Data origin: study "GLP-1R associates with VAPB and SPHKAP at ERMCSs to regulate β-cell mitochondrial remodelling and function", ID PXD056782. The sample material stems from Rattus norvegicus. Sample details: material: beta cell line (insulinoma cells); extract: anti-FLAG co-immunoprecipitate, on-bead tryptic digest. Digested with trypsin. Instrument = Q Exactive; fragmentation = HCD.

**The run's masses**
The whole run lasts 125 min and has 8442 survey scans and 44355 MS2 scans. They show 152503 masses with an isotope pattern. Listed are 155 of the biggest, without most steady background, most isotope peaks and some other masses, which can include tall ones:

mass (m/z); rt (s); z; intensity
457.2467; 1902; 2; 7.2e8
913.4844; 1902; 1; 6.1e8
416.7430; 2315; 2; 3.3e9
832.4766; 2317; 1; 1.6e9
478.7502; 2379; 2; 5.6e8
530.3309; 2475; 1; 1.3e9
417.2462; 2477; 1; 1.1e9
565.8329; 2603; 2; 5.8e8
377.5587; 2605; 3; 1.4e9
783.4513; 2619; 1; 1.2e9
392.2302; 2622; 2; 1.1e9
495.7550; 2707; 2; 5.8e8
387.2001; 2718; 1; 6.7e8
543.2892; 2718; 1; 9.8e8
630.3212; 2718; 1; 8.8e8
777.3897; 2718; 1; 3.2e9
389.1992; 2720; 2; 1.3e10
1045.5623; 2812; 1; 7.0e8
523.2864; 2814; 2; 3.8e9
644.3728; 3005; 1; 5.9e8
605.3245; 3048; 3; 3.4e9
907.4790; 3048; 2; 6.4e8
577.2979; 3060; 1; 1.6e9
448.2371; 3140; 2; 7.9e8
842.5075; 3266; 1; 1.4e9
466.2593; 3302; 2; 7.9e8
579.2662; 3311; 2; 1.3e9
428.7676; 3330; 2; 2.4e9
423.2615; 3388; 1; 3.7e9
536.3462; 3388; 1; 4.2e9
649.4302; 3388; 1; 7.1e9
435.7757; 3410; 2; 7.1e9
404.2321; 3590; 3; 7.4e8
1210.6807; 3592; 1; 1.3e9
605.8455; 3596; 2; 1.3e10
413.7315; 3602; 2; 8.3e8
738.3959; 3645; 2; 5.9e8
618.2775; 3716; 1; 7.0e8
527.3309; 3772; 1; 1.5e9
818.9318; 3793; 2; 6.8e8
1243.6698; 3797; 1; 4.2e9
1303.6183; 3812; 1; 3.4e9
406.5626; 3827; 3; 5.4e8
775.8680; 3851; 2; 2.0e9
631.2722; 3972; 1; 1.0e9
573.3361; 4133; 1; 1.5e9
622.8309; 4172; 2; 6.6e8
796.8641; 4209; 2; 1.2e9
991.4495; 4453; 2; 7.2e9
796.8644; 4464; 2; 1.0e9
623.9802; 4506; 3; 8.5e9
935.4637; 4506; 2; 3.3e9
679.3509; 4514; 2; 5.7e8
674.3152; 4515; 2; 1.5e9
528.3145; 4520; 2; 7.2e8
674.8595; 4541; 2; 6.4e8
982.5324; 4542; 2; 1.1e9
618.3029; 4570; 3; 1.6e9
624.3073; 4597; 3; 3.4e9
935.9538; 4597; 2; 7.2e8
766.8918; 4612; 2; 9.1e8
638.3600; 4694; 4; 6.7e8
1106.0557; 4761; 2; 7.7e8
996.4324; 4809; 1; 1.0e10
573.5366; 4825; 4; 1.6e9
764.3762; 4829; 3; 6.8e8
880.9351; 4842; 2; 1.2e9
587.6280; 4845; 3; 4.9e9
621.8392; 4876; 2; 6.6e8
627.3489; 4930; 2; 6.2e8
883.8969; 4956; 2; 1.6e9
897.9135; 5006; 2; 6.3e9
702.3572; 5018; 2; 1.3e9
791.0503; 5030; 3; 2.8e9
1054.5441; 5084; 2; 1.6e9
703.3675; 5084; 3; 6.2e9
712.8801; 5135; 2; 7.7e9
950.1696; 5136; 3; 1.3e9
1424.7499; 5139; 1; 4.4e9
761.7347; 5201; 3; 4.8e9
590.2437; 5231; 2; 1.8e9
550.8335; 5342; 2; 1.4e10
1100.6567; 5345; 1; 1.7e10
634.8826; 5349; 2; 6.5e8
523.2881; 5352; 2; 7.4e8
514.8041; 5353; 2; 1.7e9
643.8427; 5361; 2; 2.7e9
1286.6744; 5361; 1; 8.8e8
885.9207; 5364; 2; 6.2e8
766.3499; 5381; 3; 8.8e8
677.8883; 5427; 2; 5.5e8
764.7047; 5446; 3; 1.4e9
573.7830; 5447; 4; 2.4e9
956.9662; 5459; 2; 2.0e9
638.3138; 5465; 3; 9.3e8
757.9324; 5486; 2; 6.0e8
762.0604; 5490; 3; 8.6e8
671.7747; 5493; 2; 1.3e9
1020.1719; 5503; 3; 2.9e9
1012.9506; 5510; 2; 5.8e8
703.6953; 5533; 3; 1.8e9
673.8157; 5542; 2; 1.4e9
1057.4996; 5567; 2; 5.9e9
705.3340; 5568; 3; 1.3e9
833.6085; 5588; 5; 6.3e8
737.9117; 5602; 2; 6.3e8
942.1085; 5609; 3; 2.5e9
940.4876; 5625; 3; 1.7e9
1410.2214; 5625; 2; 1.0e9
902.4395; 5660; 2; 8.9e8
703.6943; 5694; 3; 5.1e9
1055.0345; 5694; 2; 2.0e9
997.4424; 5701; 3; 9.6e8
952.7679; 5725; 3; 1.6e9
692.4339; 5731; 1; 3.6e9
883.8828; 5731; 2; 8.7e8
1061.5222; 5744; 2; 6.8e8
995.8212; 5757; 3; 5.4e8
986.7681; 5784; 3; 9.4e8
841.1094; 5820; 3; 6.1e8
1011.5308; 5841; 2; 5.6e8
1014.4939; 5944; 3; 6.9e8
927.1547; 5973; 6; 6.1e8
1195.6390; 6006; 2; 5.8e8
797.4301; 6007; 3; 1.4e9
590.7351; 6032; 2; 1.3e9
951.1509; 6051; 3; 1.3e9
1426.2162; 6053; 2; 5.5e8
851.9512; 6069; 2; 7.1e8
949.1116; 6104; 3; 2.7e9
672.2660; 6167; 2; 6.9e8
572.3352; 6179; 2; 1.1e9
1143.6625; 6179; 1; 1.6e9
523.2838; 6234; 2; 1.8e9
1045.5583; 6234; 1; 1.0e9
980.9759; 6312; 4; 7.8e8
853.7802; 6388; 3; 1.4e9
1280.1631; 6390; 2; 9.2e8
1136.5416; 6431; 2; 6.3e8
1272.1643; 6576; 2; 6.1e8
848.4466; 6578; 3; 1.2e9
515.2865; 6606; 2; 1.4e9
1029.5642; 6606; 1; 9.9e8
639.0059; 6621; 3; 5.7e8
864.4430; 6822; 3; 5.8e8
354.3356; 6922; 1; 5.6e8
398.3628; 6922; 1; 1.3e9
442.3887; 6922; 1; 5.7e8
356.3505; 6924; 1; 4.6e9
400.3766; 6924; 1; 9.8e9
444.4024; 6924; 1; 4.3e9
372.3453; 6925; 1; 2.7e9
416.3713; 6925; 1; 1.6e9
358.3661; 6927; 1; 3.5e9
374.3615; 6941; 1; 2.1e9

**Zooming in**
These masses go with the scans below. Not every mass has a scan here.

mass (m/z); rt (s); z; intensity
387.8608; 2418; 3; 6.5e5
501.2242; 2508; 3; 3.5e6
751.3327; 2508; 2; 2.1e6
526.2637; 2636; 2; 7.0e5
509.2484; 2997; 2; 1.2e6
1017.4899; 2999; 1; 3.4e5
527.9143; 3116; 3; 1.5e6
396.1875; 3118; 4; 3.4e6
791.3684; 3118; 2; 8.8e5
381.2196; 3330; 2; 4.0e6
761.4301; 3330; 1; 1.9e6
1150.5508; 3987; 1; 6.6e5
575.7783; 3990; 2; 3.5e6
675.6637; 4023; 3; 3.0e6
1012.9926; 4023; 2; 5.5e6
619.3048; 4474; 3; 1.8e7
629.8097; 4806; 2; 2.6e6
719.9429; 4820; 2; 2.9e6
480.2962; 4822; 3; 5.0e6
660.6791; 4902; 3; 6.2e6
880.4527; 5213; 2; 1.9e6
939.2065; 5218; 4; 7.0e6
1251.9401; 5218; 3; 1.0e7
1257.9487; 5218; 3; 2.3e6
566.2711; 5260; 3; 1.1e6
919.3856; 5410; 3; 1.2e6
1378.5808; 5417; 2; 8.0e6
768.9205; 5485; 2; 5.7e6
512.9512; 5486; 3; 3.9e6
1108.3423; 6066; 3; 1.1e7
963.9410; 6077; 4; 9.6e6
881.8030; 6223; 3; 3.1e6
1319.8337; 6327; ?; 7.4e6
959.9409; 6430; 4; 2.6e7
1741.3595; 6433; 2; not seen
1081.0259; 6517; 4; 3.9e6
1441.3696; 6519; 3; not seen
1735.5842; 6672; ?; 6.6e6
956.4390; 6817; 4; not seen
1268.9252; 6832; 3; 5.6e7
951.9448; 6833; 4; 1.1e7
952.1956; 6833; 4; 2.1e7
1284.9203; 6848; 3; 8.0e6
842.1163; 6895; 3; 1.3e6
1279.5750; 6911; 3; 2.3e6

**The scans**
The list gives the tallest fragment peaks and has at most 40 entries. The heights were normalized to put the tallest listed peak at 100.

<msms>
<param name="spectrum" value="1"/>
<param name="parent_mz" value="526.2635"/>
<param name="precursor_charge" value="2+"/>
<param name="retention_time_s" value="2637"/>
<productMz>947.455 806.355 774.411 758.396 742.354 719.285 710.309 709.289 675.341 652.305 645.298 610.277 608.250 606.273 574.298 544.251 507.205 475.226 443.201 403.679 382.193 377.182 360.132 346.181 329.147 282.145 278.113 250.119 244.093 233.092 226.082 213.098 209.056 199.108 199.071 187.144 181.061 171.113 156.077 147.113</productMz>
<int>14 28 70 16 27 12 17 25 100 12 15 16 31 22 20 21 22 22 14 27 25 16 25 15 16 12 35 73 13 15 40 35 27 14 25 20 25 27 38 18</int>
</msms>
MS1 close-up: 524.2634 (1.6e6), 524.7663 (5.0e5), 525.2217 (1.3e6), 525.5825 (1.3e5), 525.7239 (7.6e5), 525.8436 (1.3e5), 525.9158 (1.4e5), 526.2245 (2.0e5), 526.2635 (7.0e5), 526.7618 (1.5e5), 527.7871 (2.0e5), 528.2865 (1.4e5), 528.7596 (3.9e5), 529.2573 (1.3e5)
Fragment annotation: y3 +NGR (346.181) | y4 +E (475.226) | y5 +V (574.298) | y6 +T (675.341) | y7 +V (774.411) | b2 +NY (278.113) | b3 +V (377.182) | a2 (250.119)
Interpretation: NYVTVENGR [99%]

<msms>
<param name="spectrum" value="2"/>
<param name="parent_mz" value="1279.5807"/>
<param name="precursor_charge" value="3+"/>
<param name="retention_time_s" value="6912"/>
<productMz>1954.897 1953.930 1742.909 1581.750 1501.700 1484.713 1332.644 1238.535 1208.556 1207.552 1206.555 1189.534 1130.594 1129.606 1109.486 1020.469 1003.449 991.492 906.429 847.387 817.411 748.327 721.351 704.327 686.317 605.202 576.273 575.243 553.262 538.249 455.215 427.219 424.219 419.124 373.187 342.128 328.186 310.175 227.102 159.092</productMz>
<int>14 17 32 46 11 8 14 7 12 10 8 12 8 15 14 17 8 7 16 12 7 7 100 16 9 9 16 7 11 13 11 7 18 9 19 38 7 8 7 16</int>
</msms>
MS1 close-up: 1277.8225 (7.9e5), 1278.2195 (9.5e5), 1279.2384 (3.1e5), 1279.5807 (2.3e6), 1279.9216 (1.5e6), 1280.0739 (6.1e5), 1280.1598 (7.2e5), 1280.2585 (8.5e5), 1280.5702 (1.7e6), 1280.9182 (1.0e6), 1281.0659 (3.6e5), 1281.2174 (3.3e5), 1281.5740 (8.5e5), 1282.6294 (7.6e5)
Fragment annotation: y2 +YK (310.175) | y3 +N (424.219) | y4 +E (553.262) | y6 +PA (721.351) | y8 +GQ (906.429) | y9 +N (1020.469) | y10 +W (1206.555) | b9 (991.492) | b11 +TD (1207.552) | b13 +FF (1501.700) | y6-NH3 (704.327) | y9-NH3 (1003.449) | y10-NH3 (1189.534) | b2-NH3 (227.102) | b14-NH3 (1581.750) | internal PED (342.128) | internal PEDI (455.215) | internal VEW(diox)Q (575.243) | Imm-W (159.092) | b11 13C (1208.556)
Interpretation: DKVSLTCMITDFFPEDITVEW(diox)QWNGQPAENYK [25%] or DKVSLTCMITDFFPEDITVEWQW(diox)NGQPAENYK [10%]
Localization is not certain.

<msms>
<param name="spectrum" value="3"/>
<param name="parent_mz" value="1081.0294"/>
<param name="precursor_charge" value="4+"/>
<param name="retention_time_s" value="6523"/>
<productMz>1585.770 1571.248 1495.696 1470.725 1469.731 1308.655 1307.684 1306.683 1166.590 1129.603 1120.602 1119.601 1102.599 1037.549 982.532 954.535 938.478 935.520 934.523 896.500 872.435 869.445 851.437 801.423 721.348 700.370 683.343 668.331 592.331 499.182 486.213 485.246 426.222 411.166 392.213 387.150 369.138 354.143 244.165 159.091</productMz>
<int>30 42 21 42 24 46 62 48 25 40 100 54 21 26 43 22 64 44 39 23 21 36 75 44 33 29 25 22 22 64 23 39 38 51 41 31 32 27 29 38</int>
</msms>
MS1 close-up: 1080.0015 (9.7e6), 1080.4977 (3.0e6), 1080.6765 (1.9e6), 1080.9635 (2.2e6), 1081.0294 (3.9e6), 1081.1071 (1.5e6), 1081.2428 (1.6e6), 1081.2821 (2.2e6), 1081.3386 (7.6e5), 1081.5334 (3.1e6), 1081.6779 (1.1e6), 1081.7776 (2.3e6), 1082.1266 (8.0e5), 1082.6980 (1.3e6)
Fragment annotation: y10 (1102.599) | y27^2 (1470.725) | b3 +EEQ (387.150) | b4 +V (486.213) | y9-NH3 (938.478) | b3-H2O (369.138) | b6-H2O (668.331)
Interpretation: EEQVISLGPQVAEGENVFGVCHIFASFNDTFVHVTDLSGK as its M+1 isotope [50%]

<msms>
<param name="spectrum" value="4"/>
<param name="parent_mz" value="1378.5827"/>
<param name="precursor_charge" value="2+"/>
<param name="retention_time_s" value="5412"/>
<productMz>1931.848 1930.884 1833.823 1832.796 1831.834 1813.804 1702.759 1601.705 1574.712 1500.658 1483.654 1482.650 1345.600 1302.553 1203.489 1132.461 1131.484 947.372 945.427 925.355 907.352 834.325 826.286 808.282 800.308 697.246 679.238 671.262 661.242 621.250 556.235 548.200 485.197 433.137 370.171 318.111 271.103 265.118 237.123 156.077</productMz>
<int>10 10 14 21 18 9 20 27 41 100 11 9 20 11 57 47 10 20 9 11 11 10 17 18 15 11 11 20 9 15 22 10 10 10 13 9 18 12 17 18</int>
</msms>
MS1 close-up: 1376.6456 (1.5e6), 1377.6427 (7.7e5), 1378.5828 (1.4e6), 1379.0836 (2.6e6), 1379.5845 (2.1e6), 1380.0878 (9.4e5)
Fragment annotation: y1 +H (156.077) | y2 +D (271.103) | y3 +V (370.171) | y4 +D (485.197) | y5 +A (556.235) | y6 +D (671.262) | y7 +E (800.308) | y8 +F (947.372) | y10 +GQ (1132.461) | y11 +A (1203.489) | y12 +V (1302.553) | y14 +PT (1500.658) | y15 +T (1601.705) | y16 +T (1702.759) | y18 +VE (1930.884) | b2 +TY (265.118) | b6 (697.246) | b7 +E (826.286) | b8 +V (925.355) | y14-H2O (1482.650) | y14-NH3 (1483.654) | y17-H2O (1813.804) | b5-H2O (548.200) | b6-H2O (679.238) | b7-H2O (808.282) | b8-H2O (907.352) | a2 (237.123) | internal GME (318.111) | internal EDGM (433.137)
Interpretation: TYEDGMEVETTPTVAGQFEDADVDH [99%]

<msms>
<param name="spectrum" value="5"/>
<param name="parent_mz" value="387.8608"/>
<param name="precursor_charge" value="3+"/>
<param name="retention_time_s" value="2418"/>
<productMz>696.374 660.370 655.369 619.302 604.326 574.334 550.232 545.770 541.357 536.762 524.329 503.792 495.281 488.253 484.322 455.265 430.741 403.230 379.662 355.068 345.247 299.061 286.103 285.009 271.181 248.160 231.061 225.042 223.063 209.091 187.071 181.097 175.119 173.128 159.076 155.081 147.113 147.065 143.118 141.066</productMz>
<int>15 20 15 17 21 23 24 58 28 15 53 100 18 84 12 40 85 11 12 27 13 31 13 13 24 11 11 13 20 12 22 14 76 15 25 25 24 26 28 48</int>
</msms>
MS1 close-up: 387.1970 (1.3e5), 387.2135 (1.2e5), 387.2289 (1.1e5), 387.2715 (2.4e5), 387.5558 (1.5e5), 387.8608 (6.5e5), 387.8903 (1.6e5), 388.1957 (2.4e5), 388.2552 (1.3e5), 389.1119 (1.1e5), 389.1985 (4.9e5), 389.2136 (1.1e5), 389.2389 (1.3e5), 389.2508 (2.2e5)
Fragment annotation: y1 +R (175.119) | y4 +PIR (541.357) | y4^2 (271.181) | y7^2 +STM (430.741) | y8^2 +D (488.253) | y9^2 +D (545.770) | b2 +AD (187.071) | y4-NH3 (524.329) | y5-NH3 (655.369) | y9-H2O^2 (536.762) | a2 (159.076) | internal DD (231.061)
Interpretation: ADDSTMPIRR [99%]

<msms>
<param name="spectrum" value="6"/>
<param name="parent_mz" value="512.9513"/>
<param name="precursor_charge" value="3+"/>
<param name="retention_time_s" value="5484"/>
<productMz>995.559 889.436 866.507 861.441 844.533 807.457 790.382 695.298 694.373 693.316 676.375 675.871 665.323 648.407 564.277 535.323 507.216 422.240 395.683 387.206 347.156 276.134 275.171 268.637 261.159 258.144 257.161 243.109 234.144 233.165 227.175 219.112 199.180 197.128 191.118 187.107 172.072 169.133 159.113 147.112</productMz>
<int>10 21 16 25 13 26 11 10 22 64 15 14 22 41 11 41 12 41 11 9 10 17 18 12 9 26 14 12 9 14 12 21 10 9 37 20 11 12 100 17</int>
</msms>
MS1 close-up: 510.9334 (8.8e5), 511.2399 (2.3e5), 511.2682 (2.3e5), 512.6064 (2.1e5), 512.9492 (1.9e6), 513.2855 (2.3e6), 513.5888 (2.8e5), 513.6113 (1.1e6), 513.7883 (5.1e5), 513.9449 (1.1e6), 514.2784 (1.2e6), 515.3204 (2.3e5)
Fragment annotation: y1 +K (147.112) | y2 +Q (275.171) | y3 +F (422.240) | y4 +L (535.323) | y5 +I (648.407) | y7 +PV (844.533) | y8 +E(na) (995.559) | y12^2 (675.871) | b2 +SV (187.107) | b7 (693.316) | b9 +PV (889.436) | y2-H2O (257.161) | y2-NH3 (258.144) | a2 (159.113) | a7 (665.323) | a9 (861.441) | internal PV-CO (169.133) | internal GN (172.072) | internal PV (197.128) | internal IL-CO (199.180) | internal IL (227.175) | internal LF-CO (233.165) | internal GNA (243.109) | internal LF (261.159) | internal FQ (276.134) | y12^2 13C (676.375)
Interpretation: SVGNAIEPVILFQK with a sodium ion in place of a proton (+21.982 Da) (unlocalised) [90%]

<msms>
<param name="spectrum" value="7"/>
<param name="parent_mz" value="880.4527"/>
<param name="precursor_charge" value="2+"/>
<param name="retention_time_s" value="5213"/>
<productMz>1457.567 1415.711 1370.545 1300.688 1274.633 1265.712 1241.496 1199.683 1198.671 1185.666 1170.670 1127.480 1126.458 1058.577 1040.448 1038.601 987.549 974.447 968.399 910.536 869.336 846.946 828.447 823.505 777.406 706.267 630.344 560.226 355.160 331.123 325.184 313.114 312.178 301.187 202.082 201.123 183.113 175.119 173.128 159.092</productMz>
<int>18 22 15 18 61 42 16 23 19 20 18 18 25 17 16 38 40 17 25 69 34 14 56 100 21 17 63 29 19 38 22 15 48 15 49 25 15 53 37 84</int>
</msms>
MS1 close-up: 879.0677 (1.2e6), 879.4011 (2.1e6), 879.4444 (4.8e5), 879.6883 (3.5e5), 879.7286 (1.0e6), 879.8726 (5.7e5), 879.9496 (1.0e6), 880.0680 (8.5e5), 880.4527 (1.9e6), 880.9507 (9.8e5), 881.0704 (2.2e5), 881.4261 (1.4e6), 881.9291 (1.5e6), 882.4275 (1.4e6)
Fragment annotation: y7 (828.447) | y11 (1265.712) | b2 +NS (202.082) | b3 +E (331.123) | b3-H2O (313.114)
Interpretation: NSEYPLNLPVEDIQK as its M+1 isotope [75%]

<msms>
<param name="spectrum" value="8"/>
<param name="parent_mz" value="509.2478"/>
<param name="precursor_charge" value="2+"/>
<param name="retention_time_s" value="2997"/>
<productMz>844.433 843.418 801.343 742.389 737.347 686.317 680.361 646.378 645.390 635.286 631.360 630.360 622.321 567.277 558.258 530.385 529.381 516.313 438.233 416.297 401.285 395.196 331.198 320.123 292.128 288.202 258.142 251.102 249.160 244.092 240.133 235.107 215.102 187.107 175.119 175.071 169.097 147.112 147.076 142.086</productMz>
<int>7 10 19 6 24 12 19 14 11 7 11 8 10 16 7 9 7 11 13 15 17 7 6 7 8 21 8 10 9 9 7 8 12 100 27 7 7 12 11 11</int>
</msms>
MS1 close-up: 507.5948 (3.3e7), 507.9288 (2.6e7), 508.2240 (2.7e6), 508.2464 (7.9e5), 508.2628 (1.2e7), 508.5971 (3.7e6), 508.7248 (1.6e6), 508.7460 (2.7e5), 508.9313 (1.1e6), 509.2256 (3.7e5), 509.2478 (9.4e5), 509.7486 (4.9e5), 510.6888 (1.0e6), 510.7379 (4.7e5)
Fragment annotation: y1 +K (147.112) | y3 +YQ (438.233) | y4 +E (567.277) | y5 +L (680.361) | y6 +Y (843.418) | b2 +SS (175.071) | y2-NH3 (258.142) | b3-H2O (320.123) | a2 (147.076)
Interpretation: SSYLEYQK [99%]

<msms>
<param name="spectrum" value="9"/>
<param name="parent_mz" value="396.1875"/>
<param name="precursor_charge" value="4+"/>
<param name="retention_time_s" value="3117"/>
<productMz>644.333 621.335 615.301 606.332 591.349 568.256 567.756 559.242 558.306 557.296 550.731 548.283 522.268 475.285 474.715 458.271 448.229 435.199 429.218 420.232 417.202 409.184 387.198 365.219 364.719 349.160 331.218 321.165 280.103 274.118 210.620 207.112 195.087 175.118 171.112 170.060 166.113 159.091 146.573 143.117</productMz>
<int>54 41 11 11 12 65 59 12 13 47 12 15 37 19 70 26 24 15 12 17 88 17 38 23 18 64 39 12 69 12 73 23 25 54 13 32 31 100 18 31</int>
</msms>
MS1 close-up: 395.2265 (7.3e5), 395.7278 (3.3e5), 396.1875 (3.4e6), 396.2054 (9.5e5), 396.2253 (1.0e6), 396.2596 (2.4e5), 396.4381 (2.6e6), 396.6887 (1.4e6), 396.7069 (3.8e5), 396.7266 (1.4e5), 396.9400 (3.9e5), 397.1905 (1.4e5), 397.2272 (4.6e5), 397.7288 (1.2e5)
Fragment annotation: y1 +R (175.118) | y2 +R (331.218) | y2^2 (166.113) | y6^2 (417.202) | y7^2 +D (474.715) | y8^2 +W (567.756) | b3^2 +PGH (146.573) | b4 +G (349.160) | b5 +V (448.229) | y3-NH3 (429.218) | y4-NH3 (615.301) | y8-NH3^2 (559.242) | a4 (321.165) | a5 (420.232) | internal GH (195.087) | Imm-W (159.091) | y8^2 13C (568.256)
Interpretation: PGHGVWDSNWDRR [99%]

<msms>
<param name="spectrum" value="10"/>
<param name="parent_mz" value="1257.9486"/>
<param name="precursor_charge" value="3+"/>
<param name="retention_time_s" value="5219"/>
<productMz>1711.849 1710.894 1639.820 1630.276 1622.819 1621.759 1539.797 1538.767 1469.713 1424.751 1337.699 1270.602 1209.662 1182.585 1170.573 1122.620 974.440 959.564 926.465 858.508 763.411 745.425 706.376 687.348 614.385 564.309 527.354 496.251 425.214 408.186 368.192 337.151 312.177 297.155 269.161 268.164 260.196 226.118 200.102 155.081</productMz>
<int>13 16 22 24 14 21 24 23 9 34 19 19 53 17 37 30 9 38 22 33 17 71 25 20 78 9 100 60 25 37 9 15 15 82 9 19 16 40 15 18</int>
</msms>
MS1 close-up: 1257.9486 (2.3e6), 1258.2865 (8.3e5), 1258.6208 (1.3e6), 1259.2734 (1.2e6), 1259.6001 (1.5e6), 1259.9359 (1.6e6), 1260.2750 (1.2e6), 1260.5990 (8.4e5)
Fragment annotation: y2 +LK (260.196) | y5 +PAV (527.354) | y6 +S (614.385) | y7 +M (745.425) | y8 +I (858.508) | y9 +T (959.564) | y10 +Y (1122.620) | y11 +S (1209.662) | y12 +Q (1337.699) | y13 +S (1424.751) | y14 +N (1538.767) | y15 +T (1639.820) | b2 +AQ (200.102) | b3 +P (297.155) | b5 +GA (425.214) | b6 +A (496.251) | y15-NH3 (1622.819) | y18-NH3^2 (926.465) | b4-NH3 (337.151) | b5-NH3 (408.186) | a3 (269.161) | internal PG (155.081) | internal QP (226.118) | internal PAV (268.164)
Interpretation: AQPGAAP(ox)GLYQQSAEGSSGQGTATNSQSYTIMSPAVLK as its M+2 isotope [90%]

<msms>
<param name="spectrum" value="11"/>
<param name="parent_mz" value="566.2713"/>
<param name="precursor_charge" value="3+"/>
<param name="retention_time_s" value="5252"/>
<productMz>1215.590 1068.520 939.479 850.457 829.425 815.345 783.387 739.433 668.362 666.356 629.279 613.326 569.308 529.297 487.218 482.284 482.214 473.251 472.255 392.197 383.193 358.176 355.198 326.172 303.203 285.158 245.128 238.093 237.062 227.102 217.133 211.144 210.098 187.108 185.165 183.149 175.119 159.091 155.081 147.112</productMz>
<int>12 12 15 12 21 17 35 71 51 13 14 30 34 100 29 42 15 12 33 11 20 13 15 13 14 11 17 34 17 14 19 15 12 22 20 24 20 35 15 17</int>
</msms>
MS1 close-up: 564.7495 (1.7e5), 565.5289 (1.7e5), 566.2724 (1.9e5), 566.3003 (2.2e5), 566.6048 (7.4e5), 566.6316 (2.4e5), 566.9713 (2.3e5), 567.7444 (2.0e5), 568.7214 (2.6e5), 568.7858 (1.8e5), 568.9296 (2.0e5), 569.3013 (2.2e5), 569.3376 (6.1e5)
Fragment annotation: y1 +R (175.119) | y4 +GHI (482.284) | y5 +W (668.362) | y6 +D (783.387) | y6^2 (392.197) | y8 +GV (939.479) | y9 +E (1068.520) | y10 +F (1215.590) | b2 +(carb)-GH (238.093) | b4 +PF (482.214) | b5 +F (629.279) | b7 +EG (815.345) | y5-NH3^2 (326.172) | y6-H2O^2 (383.193) | a2 (210.098) | Imm-W (159.091)
Interpretation: (carb)-GHPFFEGVDWGHIR [90%]

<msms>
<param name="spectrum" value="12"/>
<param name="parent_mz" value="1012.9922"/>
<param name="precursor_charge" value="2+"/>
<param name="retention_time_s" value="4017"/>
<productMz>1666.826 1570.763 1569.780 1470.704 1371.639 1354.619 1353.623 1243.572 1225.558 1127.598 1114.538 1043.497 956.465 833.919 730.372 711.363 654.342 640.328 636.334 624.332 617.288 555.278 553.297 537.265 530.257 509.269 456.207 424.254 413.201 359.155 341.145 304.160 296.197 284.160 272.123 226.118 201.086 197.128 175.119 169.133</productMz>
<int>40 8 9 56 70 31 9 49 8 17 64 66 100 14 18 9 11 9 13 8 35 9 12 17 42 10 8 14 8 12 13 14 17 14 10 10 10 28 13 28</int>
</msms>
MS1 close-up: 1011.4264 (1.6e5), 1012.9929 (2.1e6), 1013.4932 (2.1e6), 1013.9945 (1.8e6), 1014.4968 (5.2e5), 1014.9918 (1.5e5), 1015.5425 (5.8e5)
Fragment annotation: y1 +R (175.119) | y2 +E (304.160) | y4 +PE (530.257) | y5 +S (617.288) | y6 +L (730.372) | y8 +PE (956.465) | y9 +S (1043.497) | y10 +A (1114.538) | y11 +E (1243.572) | y12 +Q (1371.639) | y13 +V (1470.704) | y14 +V (1569.780) | y15 +P (1666.826) | y15^2 (833.919) | b2 +EA (201.086) | b3 +A (272.123) | b4 +S (359.155) | b5 +P (456.207) | b6 +V (555.278) | b7 +V (654.342) | y11-H2O (1225.558) | y12-H2O (1353.623) | y12-NH3 (1354.619) | b4-H2O (341.145) | b6-H2O (537.265) | b7-H2O (636.334) | internal PV-CO (169.133) | internal PV (197.128) | internal SPV (284.160) | internal PVV (296.197) | internal PVVQ (424.254) | internal PVVQE (553.297) | internal PVVQEA (624.332)
Interpretation: EAASPVVQEASPELSPEER [99%]

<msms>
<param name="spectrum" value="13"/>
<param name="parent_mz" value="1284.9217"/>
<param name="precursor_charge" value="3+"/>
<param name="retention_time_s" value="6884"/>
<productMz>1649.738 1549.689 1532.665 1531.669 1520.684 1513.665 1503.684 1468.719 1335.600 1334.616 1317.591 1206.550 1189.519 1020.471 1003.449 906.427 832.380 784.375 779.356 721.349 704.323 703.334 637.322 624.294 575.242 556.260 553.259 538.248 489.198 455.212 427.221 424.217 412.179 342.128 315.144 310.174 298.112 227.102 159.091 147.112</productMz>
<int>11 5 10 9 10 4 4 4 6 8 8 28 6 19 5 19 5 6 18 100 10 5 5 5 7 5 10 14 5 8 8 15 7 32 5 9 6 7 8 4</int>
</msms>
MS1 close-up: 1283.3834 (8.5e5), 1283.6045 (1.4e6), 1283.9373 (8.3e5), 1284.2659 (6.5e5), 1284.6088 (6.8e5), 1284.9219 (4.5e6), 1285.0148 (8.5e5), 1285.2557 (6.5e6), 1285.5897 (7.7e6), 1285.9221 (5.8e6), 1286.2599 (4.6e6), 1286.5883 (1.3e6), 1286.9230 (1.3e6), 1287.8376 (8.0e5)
Fragment annotation: y1 +K (147.112) | y2 +Y (310.174) | y3 +N (424.217) | y4 +E (553.259) | y5 +A (624.294) | y6 +P (721.349) | y8 +GQ (906.427) | y9 +N (1020.471) | y10 +W (1206.550) | y11 +Q (1334.616) | y12 +W (1520.684) | y13 +E (1649.738) | b7 (779.356) | b13 (1549.689) | y6-H2O (703.334) | y6-NH3 (704.323) | y7-NH3 (832.380) | y9-NH3 (1003.449) | y10-NH3 (1189.519) | y11-NH3 (1317.591) | b2-NH3 (227.102) | b13-H2O (1531.669) | b13-NH3 (1532.665) | internal WQ (315.144) | internal PED (342.128) | internal PAEN (412.179) | internal PEDI (455.212) | internal FPED (489.198) | internal PEDIT (556.260) | internal PAENY (575.242) | Imm-W (159.091)
Interpretation: DKVSLTC(diox)M(ox)ITDFFPEDITVEWQWNGQPAENYK [30%]

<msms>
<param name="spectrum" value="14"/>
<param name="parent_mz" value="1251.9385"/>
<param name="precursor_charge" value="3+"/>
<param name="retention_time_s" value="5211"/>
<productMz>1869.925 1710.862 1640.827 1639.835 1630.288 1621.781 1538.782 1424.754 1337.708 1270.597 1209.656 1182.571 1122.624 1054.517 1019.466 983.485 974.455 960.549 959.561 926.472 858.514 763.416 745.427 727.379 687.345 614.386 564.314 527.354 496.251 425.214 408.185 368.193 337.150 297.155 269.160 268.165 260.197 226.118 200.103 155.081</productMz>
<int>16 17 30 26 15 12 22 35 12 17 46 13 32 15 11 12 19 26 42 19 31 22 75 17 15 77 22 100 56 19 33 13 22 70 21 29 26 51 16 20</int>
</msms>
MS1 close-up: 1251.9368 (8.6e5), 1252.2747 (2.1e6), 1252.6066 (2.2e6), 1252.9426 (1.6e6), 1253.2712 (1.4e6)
Fragment annotation: y2 +LK (260.197) | y5 +PAV (527.354) | y6 +S (614.386) | y7 +M (745.427) | y8 +I (858.514) | y9 +T (959.561) | y10 +Y (1122.624) | y11 +S (1209.656) | y12 +Q (1337.708) | y13 +S (1424.754) | y14 +N (1538.782) | y15 +T (1639.835) | y16 +A (1710.862) | b2 +AQ (200.103) | b3 +P (297.155) | b5 +GA (425.214) | b6 +A (496.251) | b9 +PGL (763.416) | b10 +Y (926.472) | b4-NH3 (337.150) | b5-NH3 (408.185) | a3 (269.160) | internal PG (155.081) | internal QP (226.118) | internal PGL (268.165) | internal PGLYQQ (687.345) | y15 13C (1640.827)
Interpretation: AQPGAAPGLYQQSAEGSSGQGTATNSQSYTIMSPAVLK [99%]

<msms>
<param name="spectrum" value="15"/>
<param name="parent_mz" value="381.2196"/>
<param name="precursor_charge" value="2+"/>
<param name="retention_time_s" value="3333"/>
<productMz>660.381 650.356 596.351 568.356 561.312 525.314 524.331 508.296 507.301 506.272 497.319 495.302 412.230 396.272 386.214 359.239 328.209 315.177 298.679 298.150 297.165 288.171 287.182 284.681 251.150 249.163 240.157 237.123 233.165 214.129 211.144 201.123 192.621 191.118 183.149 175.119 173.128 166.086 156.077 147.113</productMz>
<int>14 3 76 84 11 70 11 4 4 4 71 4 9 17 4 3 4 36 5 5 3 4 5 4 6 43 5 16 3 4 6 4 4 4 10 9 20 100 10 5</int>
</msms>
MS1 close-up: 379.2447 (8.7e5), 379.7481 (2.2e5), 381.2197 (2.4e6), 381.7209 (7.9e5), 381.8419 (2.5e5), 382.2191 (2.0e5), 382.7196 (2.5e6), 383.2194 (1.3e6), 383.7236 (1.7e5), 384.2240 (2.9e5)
Fragment annotation: y1 +F (166.086) | y2 +A (237.123) | y6 (660.381) | b3 +TGR (315.177) | b4 +P (412.230) | b5 +I (525.314) | b6 +A (596.351) | b6^2 (298.679) | b3-H2O (297.165) | b3-NH3 (298.150) | b5-H2O (507.301) | a3 (287.182) | a5 (497.319) | a6 (568.356) | internal PI-CO (183.149) | internal PI (211.144) | internal GR (214.129)
Interpretation: TGRPIAF [98%]

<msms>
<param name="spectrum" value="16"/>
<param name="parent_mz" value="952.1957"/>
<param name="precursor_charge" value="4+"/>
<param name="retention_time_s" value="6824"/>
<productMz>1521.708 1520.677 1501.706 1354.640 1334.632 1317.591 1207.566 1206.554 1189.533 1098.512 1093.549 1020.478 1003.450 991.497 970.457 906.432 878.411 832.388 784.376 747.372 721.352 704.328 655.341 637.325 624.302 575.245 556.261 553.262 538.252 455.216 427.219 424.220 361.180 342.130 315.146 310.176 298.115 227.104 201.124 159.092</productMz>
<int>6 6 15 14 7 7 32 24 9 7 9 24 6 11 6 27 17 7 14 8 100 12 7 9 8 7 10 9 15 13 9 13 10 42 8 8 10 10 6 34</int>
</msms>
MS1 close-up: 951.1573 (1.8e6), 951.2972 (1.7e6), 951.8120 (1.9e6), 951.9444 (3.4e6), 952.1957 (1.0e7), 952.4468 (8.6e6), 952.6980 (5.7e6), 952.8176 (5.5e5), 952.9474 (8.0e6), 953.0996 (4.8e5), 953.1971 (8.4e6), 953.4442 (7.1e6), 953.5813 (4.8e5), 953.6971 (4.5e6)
Fragment annotation: y2 +YK (310.176) | y3 +N (424.220) | y4 +E (553.262) | y5 +A (624.302) | y6 +P (721.352) | y6^2 (361.180) | y8 +GQ (906.432) | y9 +N (1020.478) | y10 +W (1206.554) | b7 (747.372) | b8 +M (878.411) | b9 +I (991.497) | b11 +TD (1207.566) | b12 +F (1354.640) | b13 +F (1501.706) | y6-NH3 (704.328) | y7-NH3 (832.388) | y9-NH3 (1003.450) | y10-NH3 (1189.533) | y11-NH3 (1317.591) | b2-NH3 (227.104) | internal SL (201.124) | internal WQ (315.146) | internal PED (342.130) | internal PEDI (455.216) | internal PEDIT (556.261) | internal PAENY (575.245) | Imm-W (159.092)
Interpretation: DKVSLTCMITDFFPEDITVEWQWNGQPAENYK as its M+1 isotope [98%]

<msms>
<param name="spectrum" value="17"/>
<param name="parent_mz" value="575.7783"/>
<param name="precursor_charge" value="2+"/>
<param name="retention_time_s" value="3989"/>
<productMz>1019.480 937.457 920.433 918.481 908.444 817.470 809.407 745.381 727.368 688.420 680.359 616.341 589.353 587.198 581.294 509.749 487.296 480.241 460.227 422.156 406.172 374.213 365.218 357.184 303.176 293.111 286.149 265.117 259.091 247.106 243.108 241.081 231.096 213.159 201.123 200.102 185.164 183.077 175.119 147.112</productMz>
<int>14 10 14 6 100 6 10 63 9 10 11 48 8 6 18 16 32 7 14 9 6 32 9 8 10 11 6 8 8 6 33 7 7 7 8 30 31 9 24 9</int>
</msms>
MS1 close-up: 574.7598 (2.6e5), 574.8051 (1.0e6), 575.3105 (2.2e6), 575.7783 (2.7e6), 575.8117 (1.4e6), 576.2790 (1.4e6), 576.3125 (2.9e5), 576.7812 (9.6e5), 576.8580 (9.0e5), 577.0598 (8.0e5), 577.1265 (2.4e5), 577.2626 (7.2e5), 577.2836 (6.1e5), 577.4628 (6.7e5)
Fragment annotation: y1 +R (175.119) | y2 +Q (303.176) | y3 +A (374.213) | y4 +I (487.296) | y5 +E (616.341) | y6 +E (745.381) | y7 +Y (908.444) | b2 +(carb)-AQ (243.108) | b3 +Y (406.172) | y2-NH3 (286.149) | y3-NH3 (357.184) | y6-H2O (727.368) | y8-NH3 (1019.480) | y8-H2O^2 (509.749) | internal AQ (200.102) | internal EE-CO (231.096) | internal EE-H2O (241.081) | internal EE (259.091) | internal YE-CO (265.117) | internal YE (293.111) | internal YEE (422.156)
Interpretation: (carb)-AQYEEIAQR [90%]

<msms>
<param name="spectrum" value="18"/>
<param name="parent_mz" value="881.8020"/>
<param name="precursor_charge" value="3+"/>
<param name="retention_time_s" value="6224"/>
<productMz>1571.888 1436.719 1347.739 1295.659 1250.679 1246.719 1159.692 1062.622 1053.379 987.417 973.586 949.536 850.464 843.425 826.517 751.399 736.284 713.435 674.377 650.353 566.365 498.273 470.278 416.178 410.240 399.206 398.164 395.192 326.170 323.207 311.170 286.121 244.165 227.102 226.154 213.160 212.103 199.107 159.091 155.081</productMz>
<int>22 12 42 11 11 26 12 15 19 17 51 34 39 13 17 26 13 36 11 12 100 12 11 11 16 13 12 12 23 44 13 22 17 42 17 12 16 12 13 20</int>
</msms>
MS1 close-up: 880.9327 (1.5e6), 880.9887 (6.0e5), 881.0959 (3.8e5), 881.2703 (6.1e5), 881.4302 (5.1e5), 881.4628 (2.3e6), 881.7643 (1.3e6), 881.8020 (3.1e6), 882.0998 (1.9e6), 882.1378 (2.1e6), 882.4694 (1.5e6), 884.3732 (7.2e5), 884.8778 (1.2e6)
Fragment annotation: y5 (650.353) | y6 +T (751.399) | y7 +V (850.464) | y8 +V (949.536) | y9 +L (1062.622) | y11 +GM (1250.679) | y12 +P (1347.739) | y12^2 (674.377) | b9 (843.425) | b14 (1295.659) | b5-H2O (416.178) | internal PGM (286.121) | internal PNV (311.170) | internal PGML (399.206) | internal PLAQ (410.240) | internal PGMLV (498.273)
Interpretation: SGTSTPLAQPNVAAPGMLVVTNFLEK as its M+1 isotope [90%]

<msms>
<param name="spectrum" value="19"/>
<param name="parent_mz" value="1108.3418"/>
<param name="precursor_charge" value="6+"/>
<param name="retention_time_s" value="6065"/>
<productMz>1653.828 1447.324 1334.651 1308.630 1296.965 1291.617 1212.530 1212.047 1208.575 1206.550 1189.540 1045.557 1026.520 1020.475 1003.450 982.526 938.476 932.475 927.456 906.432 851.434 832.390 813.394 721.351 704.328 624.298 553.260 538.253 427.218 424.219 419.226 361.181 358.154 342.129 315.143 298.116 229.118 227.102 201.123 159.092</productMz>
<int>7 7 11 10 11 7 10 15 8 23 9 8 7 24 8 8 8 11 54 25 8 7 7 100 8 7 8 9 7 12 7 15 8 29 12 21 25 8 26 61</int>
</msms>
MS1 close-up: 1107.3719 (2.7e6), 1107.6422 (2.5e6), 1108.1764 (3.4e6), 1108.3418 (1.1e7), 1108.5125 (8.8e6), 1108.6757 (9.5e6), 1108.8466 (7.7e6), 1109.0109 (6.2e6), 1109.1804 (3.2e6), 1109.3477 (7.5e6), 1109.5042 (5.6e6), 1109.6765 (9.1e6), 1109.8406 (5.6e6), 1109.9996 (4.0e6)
Fragment annotation: -
Interpretation: unknown

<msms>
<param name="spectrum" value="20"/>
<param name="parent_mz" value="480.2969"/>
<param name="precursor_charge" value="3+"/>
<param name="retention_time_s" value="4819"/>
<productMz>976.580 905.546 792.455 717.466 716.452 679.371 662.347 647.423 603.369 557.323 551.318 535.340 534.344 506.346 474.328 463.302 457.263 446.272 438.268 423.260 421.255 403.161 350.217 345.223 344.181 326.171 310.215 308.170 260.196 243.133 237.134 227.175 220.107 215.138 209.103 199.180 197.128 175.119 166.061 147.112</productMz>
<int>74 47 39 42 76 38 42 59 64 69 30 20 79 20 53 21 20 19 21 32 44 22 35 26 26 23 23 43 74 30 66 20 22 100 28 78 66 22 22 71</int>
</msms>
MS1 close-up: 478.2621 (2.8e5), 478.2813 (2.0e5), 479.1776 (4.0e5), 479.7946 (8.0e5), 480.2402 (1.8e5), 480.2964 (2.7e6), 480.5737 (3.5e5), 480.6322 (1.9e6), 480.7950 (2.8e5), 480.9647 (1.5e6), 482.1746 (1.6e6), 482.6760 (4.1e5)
Fragment annotation: y1 +K (147.112) | y2 +L (260.196) | y3 +Y (423.260) | y4 +Q (551.318) | y5 +Q (679.371) | y6 +L (792.455) | y7 +L (905.546) | y8 +A (976.580) | y9^2 +H (557.323) | b2 +II (227.175) | b4 +VH (463.302) | b6 +AL (647.423) | y5-NH3 (662.347) | a2 (199.180) | internal HA (209.103) | internal VH (237.134) | internal VHA (308.170) | internal IVH (350.217) | internal IVHA (421.255)
Interpretation: IIVHALLQQYLK [99%]

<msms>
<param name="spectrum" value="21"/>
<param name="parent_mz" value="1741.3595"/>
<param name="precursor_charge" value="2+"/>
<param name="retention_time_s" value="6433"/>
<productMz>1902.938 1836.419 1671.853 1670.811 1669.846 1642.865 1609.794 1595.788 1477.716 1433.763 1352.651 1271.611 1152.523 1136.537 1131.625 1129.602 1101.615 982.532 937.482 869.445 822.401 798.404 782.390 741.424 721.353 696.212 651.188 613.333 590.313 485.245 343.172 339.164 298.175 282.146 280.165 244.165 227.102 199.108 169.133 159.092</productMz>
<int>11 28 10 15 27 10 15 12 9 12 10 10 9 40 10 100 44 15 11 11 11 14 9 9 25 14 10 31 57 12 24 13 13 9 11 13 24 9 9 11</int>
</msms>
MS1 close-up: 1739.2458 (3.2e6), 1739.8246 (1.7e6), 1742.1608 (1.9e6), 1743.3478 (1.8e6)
Fragment annotation: -
Interpretation: no confident match

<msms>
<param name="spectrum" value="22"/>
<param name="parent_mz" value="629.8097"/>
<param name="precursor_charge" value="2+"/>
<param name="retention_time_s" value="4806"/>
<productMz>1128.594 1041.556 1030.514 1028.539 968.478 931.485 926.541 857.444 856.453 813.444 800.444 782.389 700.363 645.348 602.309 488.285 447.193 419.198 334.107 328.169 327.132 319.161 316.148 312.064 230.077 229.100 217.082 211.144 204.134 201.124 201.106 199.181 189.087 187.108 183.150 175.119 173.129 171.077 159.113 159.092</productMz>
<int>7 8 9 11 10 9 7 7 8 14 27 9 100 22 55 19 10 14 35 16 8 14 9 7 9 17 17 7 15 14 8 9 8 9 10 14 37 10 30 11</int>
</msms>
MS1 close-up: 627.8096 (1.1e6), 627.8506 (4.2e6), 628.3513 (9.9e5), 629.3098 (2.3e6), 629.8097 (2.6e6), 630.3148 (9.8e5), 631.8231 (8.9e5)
Fragment annotation: y1 +R (175.119) | y5 (602.309) | y7 +VV (800.444) | y8 +M (931.485) | y9 +P (1028.539) | b2 +DN (230.077) | b3 +P (327.132) | internal PMV (328.169)
Interpretation: DNPMVVPLCNR as its M+1 isotope [99%]

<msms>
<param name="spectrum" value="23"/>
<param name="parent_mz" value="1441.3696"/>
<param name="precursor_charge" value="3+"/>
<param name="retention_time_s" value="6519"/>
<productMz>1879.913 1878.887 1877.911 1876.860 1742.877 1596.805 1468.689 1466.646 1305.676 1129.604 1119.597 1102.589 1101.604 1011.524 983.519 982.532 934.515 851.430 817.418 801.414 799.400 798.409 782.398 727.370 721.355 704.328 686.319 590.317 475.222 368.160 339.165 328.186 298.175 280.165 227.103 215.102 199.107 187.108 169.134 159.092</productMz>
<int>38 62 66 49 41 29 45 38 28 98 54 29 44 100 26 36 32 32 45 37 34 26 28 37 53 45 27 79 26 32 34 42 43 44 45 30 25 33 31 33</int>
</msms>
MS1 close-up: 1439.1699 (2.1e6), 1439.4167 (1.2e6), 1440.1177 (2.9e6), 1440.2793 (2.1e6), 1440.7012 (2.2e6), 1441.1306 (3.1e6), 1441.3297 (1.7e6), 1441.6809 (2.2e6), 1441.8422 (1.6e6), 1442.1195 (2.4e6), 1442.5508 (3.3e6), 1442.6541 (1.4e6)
Fragment annotation: -
Interpretation: no peptide assigned

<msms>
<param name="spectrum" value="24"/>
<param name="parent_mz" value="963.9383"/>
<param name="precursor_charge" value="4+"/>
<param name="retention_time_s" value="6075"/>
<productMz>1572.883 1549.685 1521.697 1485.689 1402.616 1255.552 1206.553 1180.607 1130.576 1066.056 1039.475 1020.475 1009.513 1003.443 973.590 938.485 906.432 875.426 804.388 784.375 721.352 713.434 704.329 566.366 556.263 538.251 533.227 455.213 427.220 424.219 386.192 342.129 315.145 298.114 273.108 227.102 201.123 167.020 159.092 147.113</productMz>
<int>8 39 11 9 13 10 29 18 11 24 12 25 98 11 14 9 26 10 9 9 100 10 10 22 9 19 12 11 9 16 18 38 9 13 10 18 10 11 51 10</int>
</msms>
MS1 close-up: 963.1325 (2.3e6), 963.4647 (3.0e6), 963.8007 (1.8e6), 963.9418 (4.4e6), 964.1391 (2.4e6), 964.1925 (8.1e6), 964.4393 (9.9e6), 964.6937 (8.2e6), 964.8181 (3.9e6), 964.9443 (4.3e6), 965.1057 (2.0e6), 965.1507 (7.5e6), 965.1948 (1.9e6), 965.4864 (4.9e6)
Fragment annotation: y1 +K (147.113) | y3 +NY (424.219) | y6 +PAE (721.352) | y8 +GQ (906.432) | y9 +N (1020.475) | y10 +W (1206.553) | b9 (1039.475) | b11 +TD (1255.552) | b12 +F (1402.616) | b13 +F (1549.685) | y6-NH3 (704.329) | y9-NH3 (1003.443) | b2-NH3 (227.102) | a13 (1521.697) | internal SL (201.123) | internal WQ (315.145) | internal PED (342.129) | internal PEDI (455.213) | internal PEDIT (556.263) | Imm-W (159.092)
Interpretation: DKVSLTC(triox)MITDFFPEDITVEWQWNGQPAENYK [35%]

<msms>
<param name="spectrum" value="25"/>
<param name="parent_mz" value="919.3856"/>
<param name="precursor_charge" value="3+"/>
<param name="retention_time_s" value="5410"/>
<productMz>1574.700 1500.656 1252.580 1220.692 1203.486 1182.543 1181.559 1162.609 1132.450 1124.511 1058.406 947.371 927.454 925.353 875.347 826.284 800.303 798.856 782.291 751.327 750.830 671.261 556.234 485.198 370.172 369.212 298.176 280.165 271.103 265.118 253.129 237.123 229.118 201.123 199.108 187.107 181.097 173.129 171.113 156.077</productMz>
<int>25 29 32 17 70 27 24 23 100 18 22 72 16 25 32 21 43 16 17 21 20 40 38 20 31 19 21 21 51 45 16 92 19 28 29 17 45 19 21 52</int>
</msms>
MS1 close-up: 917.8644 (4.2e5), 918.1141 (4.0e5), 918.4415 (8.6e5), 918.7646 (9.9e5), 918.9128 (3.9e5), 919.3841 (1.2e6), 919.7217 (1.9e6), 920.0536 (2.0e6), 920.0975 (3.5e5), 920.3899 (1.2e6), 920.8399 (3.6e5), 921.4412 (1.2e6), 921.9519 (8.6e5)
The same neutral mass as scan 4, at another charge and at about the same time. Shared peaks include scan 4's y4, y5, y6, y7, y8, y10, y11 and y14.
Fragment annotation: y1 +H (156.077) | y2 +D (271.103) | y3 +V (370.172) | y4 +D (485.198) | y5 +A (556.234) | y6 +D (671.261) | y7 +E (800.303) | y8 +F (947.371) | y10 +GQ (1132.450) | y11 +A (1203.486) | y14 +PTV (1500.656) | y14^2 (750.830) | b2 +TY (265.118) | b7 (826.284) | b8 +V (925.353) | y7-H2O (782.291) | y9-NH3 (1058.406) | a2 (237.123) | internal VA (171.113) | internal TV-CO (173.129) | internal TP-H2O (181.097) | internal TP (199.108) | internal TV (201.123) | internal EV (229.118) | internal PTV-H2O (280.165) | internal PTV (298.176) | internal PTVA (369.212) | y14^2 13C (751.327)
Interpretation: TYEDGMEVETTPTVAGQFEDADVDH [99%]

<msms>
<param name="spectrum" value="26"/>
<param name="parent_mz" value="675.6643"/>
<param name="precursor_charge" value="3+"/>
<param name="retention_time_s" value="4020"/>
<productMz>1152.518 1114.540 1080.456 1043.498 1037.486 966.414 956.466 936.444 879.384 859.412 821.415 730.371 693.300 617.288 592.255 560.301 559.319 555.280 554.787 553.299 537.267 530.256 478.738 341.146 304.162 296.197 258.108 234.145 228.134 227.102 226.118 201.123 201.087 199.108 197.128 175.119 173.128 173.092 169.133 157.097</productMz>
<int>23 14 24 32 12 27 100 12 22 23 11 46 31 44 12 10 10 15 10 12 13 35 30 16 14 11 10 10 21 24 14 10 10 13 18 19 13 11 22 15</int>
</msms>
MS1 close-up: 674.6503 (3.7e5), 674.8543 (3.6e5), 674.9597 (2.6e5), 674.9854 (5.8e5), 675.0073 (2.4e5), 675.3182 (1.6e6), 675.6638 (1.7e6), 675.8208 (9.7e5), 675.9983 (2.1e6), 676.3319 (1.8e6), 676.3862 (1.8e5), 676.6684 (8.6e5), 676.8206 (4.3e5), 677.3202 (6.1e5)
Same neutral mass as scan 12, in a different charge state and at about the same time. The peaks in common include that scan's y1, y2, y4, y5, y6, y8, y9 and y10.
Fragment annotation: y1 +R (175.119) | y2 +E (304.162) | y4 +PE (530.256) | y5 +S (617.288) | y6 +L (730.371) | y7 +E (859.412) | y8 +P (956.466) | y8^2 (478.738) | y9 +S (1043.498) | y10 +A (1114.540) | b2 +EA (201.087) | b6 (555.280) | b4-H2O (341.146) | b6-H2O (537.267) | a2 (173.092) | internal PV-CO (169.133) | internal LS-CO (173.128) | internal PV (197.128) | internal PE-CO (199.108) | internal LS (201.123) | internal PE (227.102) | internal VQ (228.134) | internal QE (258.108) | internal PVV (296.197) | internal PVVQE (553.299)
Interpretation: EAASPVVQEASPELSPEER [99%]

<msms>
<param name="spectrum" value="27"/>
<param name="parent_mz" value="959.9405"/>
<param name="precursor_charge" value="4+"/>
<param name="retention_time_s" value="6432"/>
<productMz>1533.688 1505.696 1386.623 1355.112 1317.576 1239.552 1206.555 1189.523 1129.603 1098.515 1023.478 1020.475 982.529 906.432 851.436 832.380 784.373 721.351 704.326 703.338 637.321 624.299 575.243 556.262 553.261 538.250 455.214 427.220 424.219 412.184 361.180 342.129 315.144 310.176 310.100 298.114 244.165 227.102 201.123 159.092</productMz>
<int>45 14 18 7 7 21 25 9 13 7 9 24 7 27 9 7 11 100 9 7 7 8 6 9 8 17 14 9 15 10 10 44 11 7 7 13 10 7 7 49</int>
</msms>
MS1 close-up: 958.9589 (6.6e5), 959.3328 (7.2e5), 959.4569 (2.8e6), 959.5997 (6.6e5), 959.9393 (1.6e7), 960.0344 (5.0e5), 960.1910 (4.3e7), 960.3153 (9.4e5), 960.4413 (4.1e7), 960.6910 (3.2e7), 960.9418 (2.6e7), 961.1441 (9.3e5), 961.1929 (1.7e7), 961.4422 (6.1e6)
Fragment annotation: y2 +YK (310.176) | y3 +N (424.219) | y4 +E (553.261) | y5 +A (624.299) | y6 +P (721.351) | y6^2 (361.180) | y8 +GQ (906.432) | y9 +N (1020.475) | y10 +W (1206.555) | b9 (1023.478) | b11 +TD (1239.552) | b12 +F (1386.623) | b13 +F (1533.688) | y6-H2O (703.338) | y6-NH3 (704.326) | y7-NH3 (832.380) | y10-NH3 (1189.523) | y11-NH3 (1317.576) | b2-NH3 (227.102) | a13 (1505.696) | internal SL (201.123) | internal WQ (315.144) | internal PED (342.129) | internal PAEN (412.184) | internal PEDI (455.214) | internal PEDIT (556.262) | internal PAENY (575.243) | Imm-W (159.092)
Interpretation: DKVSLTC(diox)MITDFFPEDITVEWQWNGQPAENYK [30%] or DKVSLTCM(diox)ITDFFPEDITVEWQWNGQPAENYK [5%]
Localization is not certain.

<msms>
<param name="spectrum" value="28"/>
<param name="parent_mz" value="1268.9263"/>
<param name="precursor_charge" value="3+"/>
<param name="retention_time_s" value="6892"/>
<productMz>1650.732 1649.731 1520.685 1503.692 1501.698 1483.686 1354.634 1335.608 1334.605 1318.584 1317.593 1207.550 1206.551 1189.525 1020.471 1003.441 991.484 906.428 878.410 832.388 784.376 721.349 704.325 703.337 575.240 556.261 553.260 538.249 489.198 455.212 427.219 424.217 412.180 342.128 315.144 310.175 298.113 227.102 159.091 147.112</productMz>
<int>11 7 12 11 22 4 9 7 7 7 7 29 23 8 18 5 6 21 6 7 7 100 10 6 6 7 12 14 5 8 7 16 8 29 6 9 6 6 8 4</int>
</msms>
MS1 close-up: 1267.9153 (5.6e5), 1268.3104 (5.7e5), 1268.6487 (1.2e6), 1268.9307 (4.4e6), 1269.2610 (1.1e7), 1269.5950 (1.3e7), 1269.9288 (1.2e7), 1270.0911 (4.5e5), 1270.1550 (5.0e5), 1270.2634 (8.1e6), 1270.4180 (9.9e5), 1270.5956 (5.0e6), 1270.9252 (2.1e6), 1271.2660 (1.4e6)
Fragment annotation: y1 +K (147.112) | y2 +Y (310.175) | y3 +N (424.217) | y4 +E (553.260) | y6 +PA (721.349) | y8 +GQ (906.428) | y9 +N (1020.471) | y10 +W (1206.551) | y11 +Q (1334.605) | y12 +W (1520.685) | y13 +E (1649.731) | b8 (878.410) | b9 +I (991.484) | b12 +TDF (1354.634) | b13 +F (1501.698) | y6-H2O (703.337) | y6-NH3 (704.325) | y7-NH3 (832.388) | y9-NH3 (1003.441) | y10-NH3 (1189.525) | b2-NH3 (227.102) | b13-H2O (1483.686) | internal WQ (315.144) | internal PED (342.128) | internal PAEN (412.180) | internal PEDI (455.212) | internal FPED (489.198) | internal PEDIT (556.261) | internal PAENY (575.240) | Imm-W (159.091) | y10 13C (1207.550) | y11 13C (1335.608) | y13 13C (1650.732)
Interpretation: DKVSLTCMITDFFPEDITVEWQWNGQPAENYK [99%]

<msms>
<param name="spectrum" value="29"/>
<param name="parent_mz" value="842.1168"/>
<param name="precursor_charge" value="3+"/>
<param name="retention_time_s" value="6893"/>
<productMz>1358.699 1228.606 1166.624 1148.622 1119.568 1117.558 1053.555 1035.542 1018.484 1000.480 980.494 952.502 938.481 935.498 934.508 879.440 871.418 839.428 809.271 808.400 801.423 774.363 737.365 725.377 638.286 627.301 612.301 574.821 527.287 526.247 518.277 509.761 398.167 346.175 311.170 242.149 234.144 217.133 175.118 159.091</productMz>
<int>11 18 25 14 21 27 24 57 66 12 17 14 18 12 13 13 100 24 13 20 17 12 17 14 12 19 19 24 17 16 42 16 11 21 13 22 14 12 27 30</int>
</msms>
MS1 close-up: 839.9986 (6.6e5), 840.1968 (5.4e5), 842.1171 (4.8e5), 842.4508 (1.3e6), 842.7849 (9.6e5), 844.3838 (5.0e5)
Fragment annotation: y2 +SK (234.144) | y4 +YE (526.247) | y5 +T (627.301) | y6 +F (774.363) | y7 +P (871.418) | y8 +F (1018.484) | y9 +V (1117.558) | y11 +LQ (1358.699) | b6 (612.301) | b7 +L (725.377) | b8 +N (839.428) | b9 +L (952.502) | b10 +T (1053.555) | b11 +I (1166.624) | y8-H2O (1000.480) | y10-NH3 (1228.606) | b9-H2O (934.508) | b9-NH3 (935.498) | b10-H2O (1035.542) | b11-H2O (1148.622) | internal QI (242.149) | internal PFT (346.175) | internal PGDQ (398.167)
Interpretation: TPGDQILNLTILQVFPFTYESK [98%]

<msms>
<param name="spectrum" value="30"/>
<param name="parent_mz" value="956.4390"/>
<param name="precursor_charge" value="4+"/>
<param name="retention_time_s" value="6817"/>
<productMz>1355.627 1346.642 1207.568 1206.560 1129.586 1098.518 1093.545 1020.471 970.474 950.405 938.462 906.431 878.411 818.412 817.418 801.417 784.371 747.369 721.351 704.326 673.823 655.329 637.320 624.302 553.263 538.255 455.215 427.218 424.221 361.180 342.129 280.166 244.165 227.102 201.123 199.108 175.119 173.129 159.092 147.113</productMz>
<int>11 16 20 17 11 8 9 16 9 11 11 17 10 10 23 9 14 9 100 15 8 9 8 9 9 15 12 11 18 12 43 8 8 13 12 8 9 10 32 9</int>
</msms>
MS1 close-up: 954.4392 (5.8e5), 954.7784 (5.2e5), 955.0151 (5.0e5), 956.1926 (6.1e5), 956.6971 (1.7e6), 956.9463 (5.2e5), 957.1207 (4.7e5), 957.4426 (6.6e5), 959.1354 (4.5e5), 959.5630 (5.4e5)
Fragment annotation: y1 +K (147.113) | y3 +NY (424.221) | y4 +E (553.263) | y5 +A (624.302) | y6 +P (721.351) | y6^2 (361.180) | y8 +GQ (906.431) | y9 +N (1020.471) | y10 +W (1206.560) | b7 (747.369) | b8 +M (878.411) | b11 +ITD (1207.568) | y6-NH3 (704.326) | b2-NH3 (227.102) | b10-NH3^2 (538.255) | internal SL-CO (173.129) | internal SL (201.123) | internal PED (342.129) | internal PEDI (455.215) | internal PEDITV (655.329) | Imm-W (159.092)
Interpretation: DKVSLTCMITDFFPEDITVEW(ox)QWNGQPAENYK as its M+2 isotope [60%] or DKVSLTCMITDFFP(ox)EDITVEWQWNGQPAENYK as its M+2 isotope [20%]
Localization is not certain.

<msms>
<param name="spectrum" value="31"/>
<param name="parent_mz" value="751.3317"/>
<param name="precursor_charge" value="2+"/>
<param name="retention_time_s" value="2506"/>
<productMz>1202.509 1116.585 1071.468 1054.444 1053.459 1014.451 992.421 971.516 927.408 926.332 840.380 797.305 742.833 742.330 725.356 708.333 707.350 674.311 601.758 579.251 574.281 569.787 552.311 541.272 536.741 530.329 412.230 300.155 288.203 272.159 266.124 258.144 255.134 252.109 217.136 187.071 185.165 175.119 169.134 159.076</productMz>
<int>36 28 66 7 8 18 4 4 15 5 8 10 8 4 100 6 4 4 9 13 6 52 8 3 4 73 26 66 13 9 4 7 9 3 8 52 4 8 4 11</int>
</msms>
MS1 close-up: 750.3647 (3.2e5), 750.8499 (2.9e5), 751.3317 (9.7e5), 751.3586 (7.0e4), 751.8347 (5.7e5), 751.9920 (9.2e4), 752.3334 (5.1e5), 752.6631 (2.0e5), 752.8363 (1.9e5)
Fragment annotation: y3 +HQK (412.230) | y4 +E (541.272) | y6 +PS (725.356) | y7 +D (840.380) | y8 +S (927.408) | y9 +S (1014.451) | y10 +G (1071.468) | y11 +M (1202.509) | y11^2 (601.758) | b2 +DA (187.071) | b3 +L (300.155) | y2-NH3 (258.144) | y6-H2O (707.350) | y6-NH3 (708.333) | y10-H2O (1053.459) | y10-NH3 (1054.444) | a2 (159.076) | a3 (272.159) | precursor-H2O^2 (742.330) | internal HQ (266.124) | internal PSEHQ (579.251)
Interpretation: DALMGSSDPSEHQK [99%]

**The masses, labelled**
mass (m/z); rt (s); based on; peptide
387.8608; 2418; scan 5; ADDSTMPIRR
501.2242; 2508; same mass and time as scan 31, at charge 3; DALMGSSDPSEHQK
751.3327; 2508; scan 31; DALMGSSDPSEHQK
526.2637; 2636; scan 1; NYVTVENGR
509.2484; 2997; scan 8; SSYLEYQK
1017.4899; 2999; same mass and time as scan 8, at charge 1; SSYLEYQK
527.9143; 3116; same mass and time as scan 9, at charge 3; PGHGVWDSNWDRR
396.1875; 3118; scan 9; PGHGVWDSNWDRR
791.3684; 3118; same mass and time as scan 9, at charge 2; PGHGVWDSNWDRR
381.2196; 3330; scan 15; TGRPIAF
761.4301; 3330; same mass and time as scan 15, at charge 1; TGRPIAF
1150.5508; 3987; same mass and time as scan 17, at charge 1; (carb)-AQYEEIAQR
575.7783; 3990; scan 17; (carb)-AQYEEIAQR
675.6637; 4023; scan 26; EAASPVVQEASPELSPEER
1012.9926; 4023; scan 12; EAASPVVQEASPELSPEER
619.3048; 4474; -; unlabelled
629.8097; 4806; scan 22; DNPMVVPLCNR as its M+1 isotope
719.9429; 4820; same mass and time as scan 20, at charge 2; IIVHALLQQYLK
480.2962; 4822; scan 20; IIVHALLQQYLK
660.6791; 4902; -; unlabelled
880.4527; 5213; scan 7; NSEYPLNLPVEDIQK as its M+1 isotope (uncertain)
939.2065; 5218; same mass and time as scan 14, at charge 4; AQPGAAPGLYQQSAEGSSGQGTATNSQSYTIMSPAVLK
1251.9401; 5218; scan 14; AQPGAAPGLYQQSAEGSSGQGTATNSQSYTIMSPAVLK
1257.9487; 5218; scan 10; AQPGAAP(ox)GLYQQSAEGSSGQGTATNSQSYTIMSPAVLK as its M+2 isotope
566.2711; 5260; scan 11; (carb)-GHPFFEGVDWGHIR
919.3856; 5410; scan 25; TYEDGMEVETTPTVAGQFEDADVDH
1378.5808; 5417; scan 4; TYEDGMEVETTPTVAGQFEDADVDH
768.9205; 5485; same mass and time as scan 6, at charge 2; SVGNAIEPVILFQK + a sodium ion in place of a proton (+21.982 Da) (site open)
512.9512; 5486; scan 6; SVGNAIEPVILFQK with a sodium ion in place of a proton (+21.982 Da) (unlocalised)
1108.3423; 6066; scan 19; unlabelled
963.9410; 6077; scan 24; DKVSLTC(triox)MITDFFPEDITVEWQWNGQPAENYK (only a guess)
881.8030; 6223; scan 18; SGTSTPLAQPNVAAPGMLVVTNFLEK as its M+1 isotope
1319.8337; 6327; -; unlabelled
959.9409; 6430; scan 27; DKVSLTC(diox)MITDFFPEDITVEWQWNGQPAENYK (only a guess)
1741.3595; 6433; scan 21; unlabelled
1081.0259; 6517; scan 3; EEQVISLGPQVAEGENVFGVCHIFASFNDTFVHVTDLSGK as its M+1 isotope (uncertain)
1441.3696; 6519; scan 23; unlabelled
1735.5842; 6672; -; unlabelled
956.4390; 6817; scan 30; DKVSLTCMITDFFPEDITVEW(ox)QWNGQPAENYK as its M+2 isotope (uncertain)
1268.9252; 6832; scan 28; DKVSLTCMITDFFPEDITVEWQWNGQPAENYK
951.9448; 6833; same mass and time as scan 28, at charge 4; DKVSLTCMITDFFPEDITVEWQWNGQPAENYK
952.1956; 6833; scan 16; DKVSLTCMITDFFPEDITVEWQWNGQPAENYK as its M+1 isotope
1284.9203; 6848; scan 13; DKVSLTC(diox)M(ox)ITDFFPEDITVEWQWNGQPAENYK (only a guess)
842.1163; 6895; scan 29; TPGDQILNLTILQVFPFTYESK
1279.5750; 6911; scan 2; DKVSLTCMITDFFPEDITVEW(diox)QWNGQPAENYK (only a guess)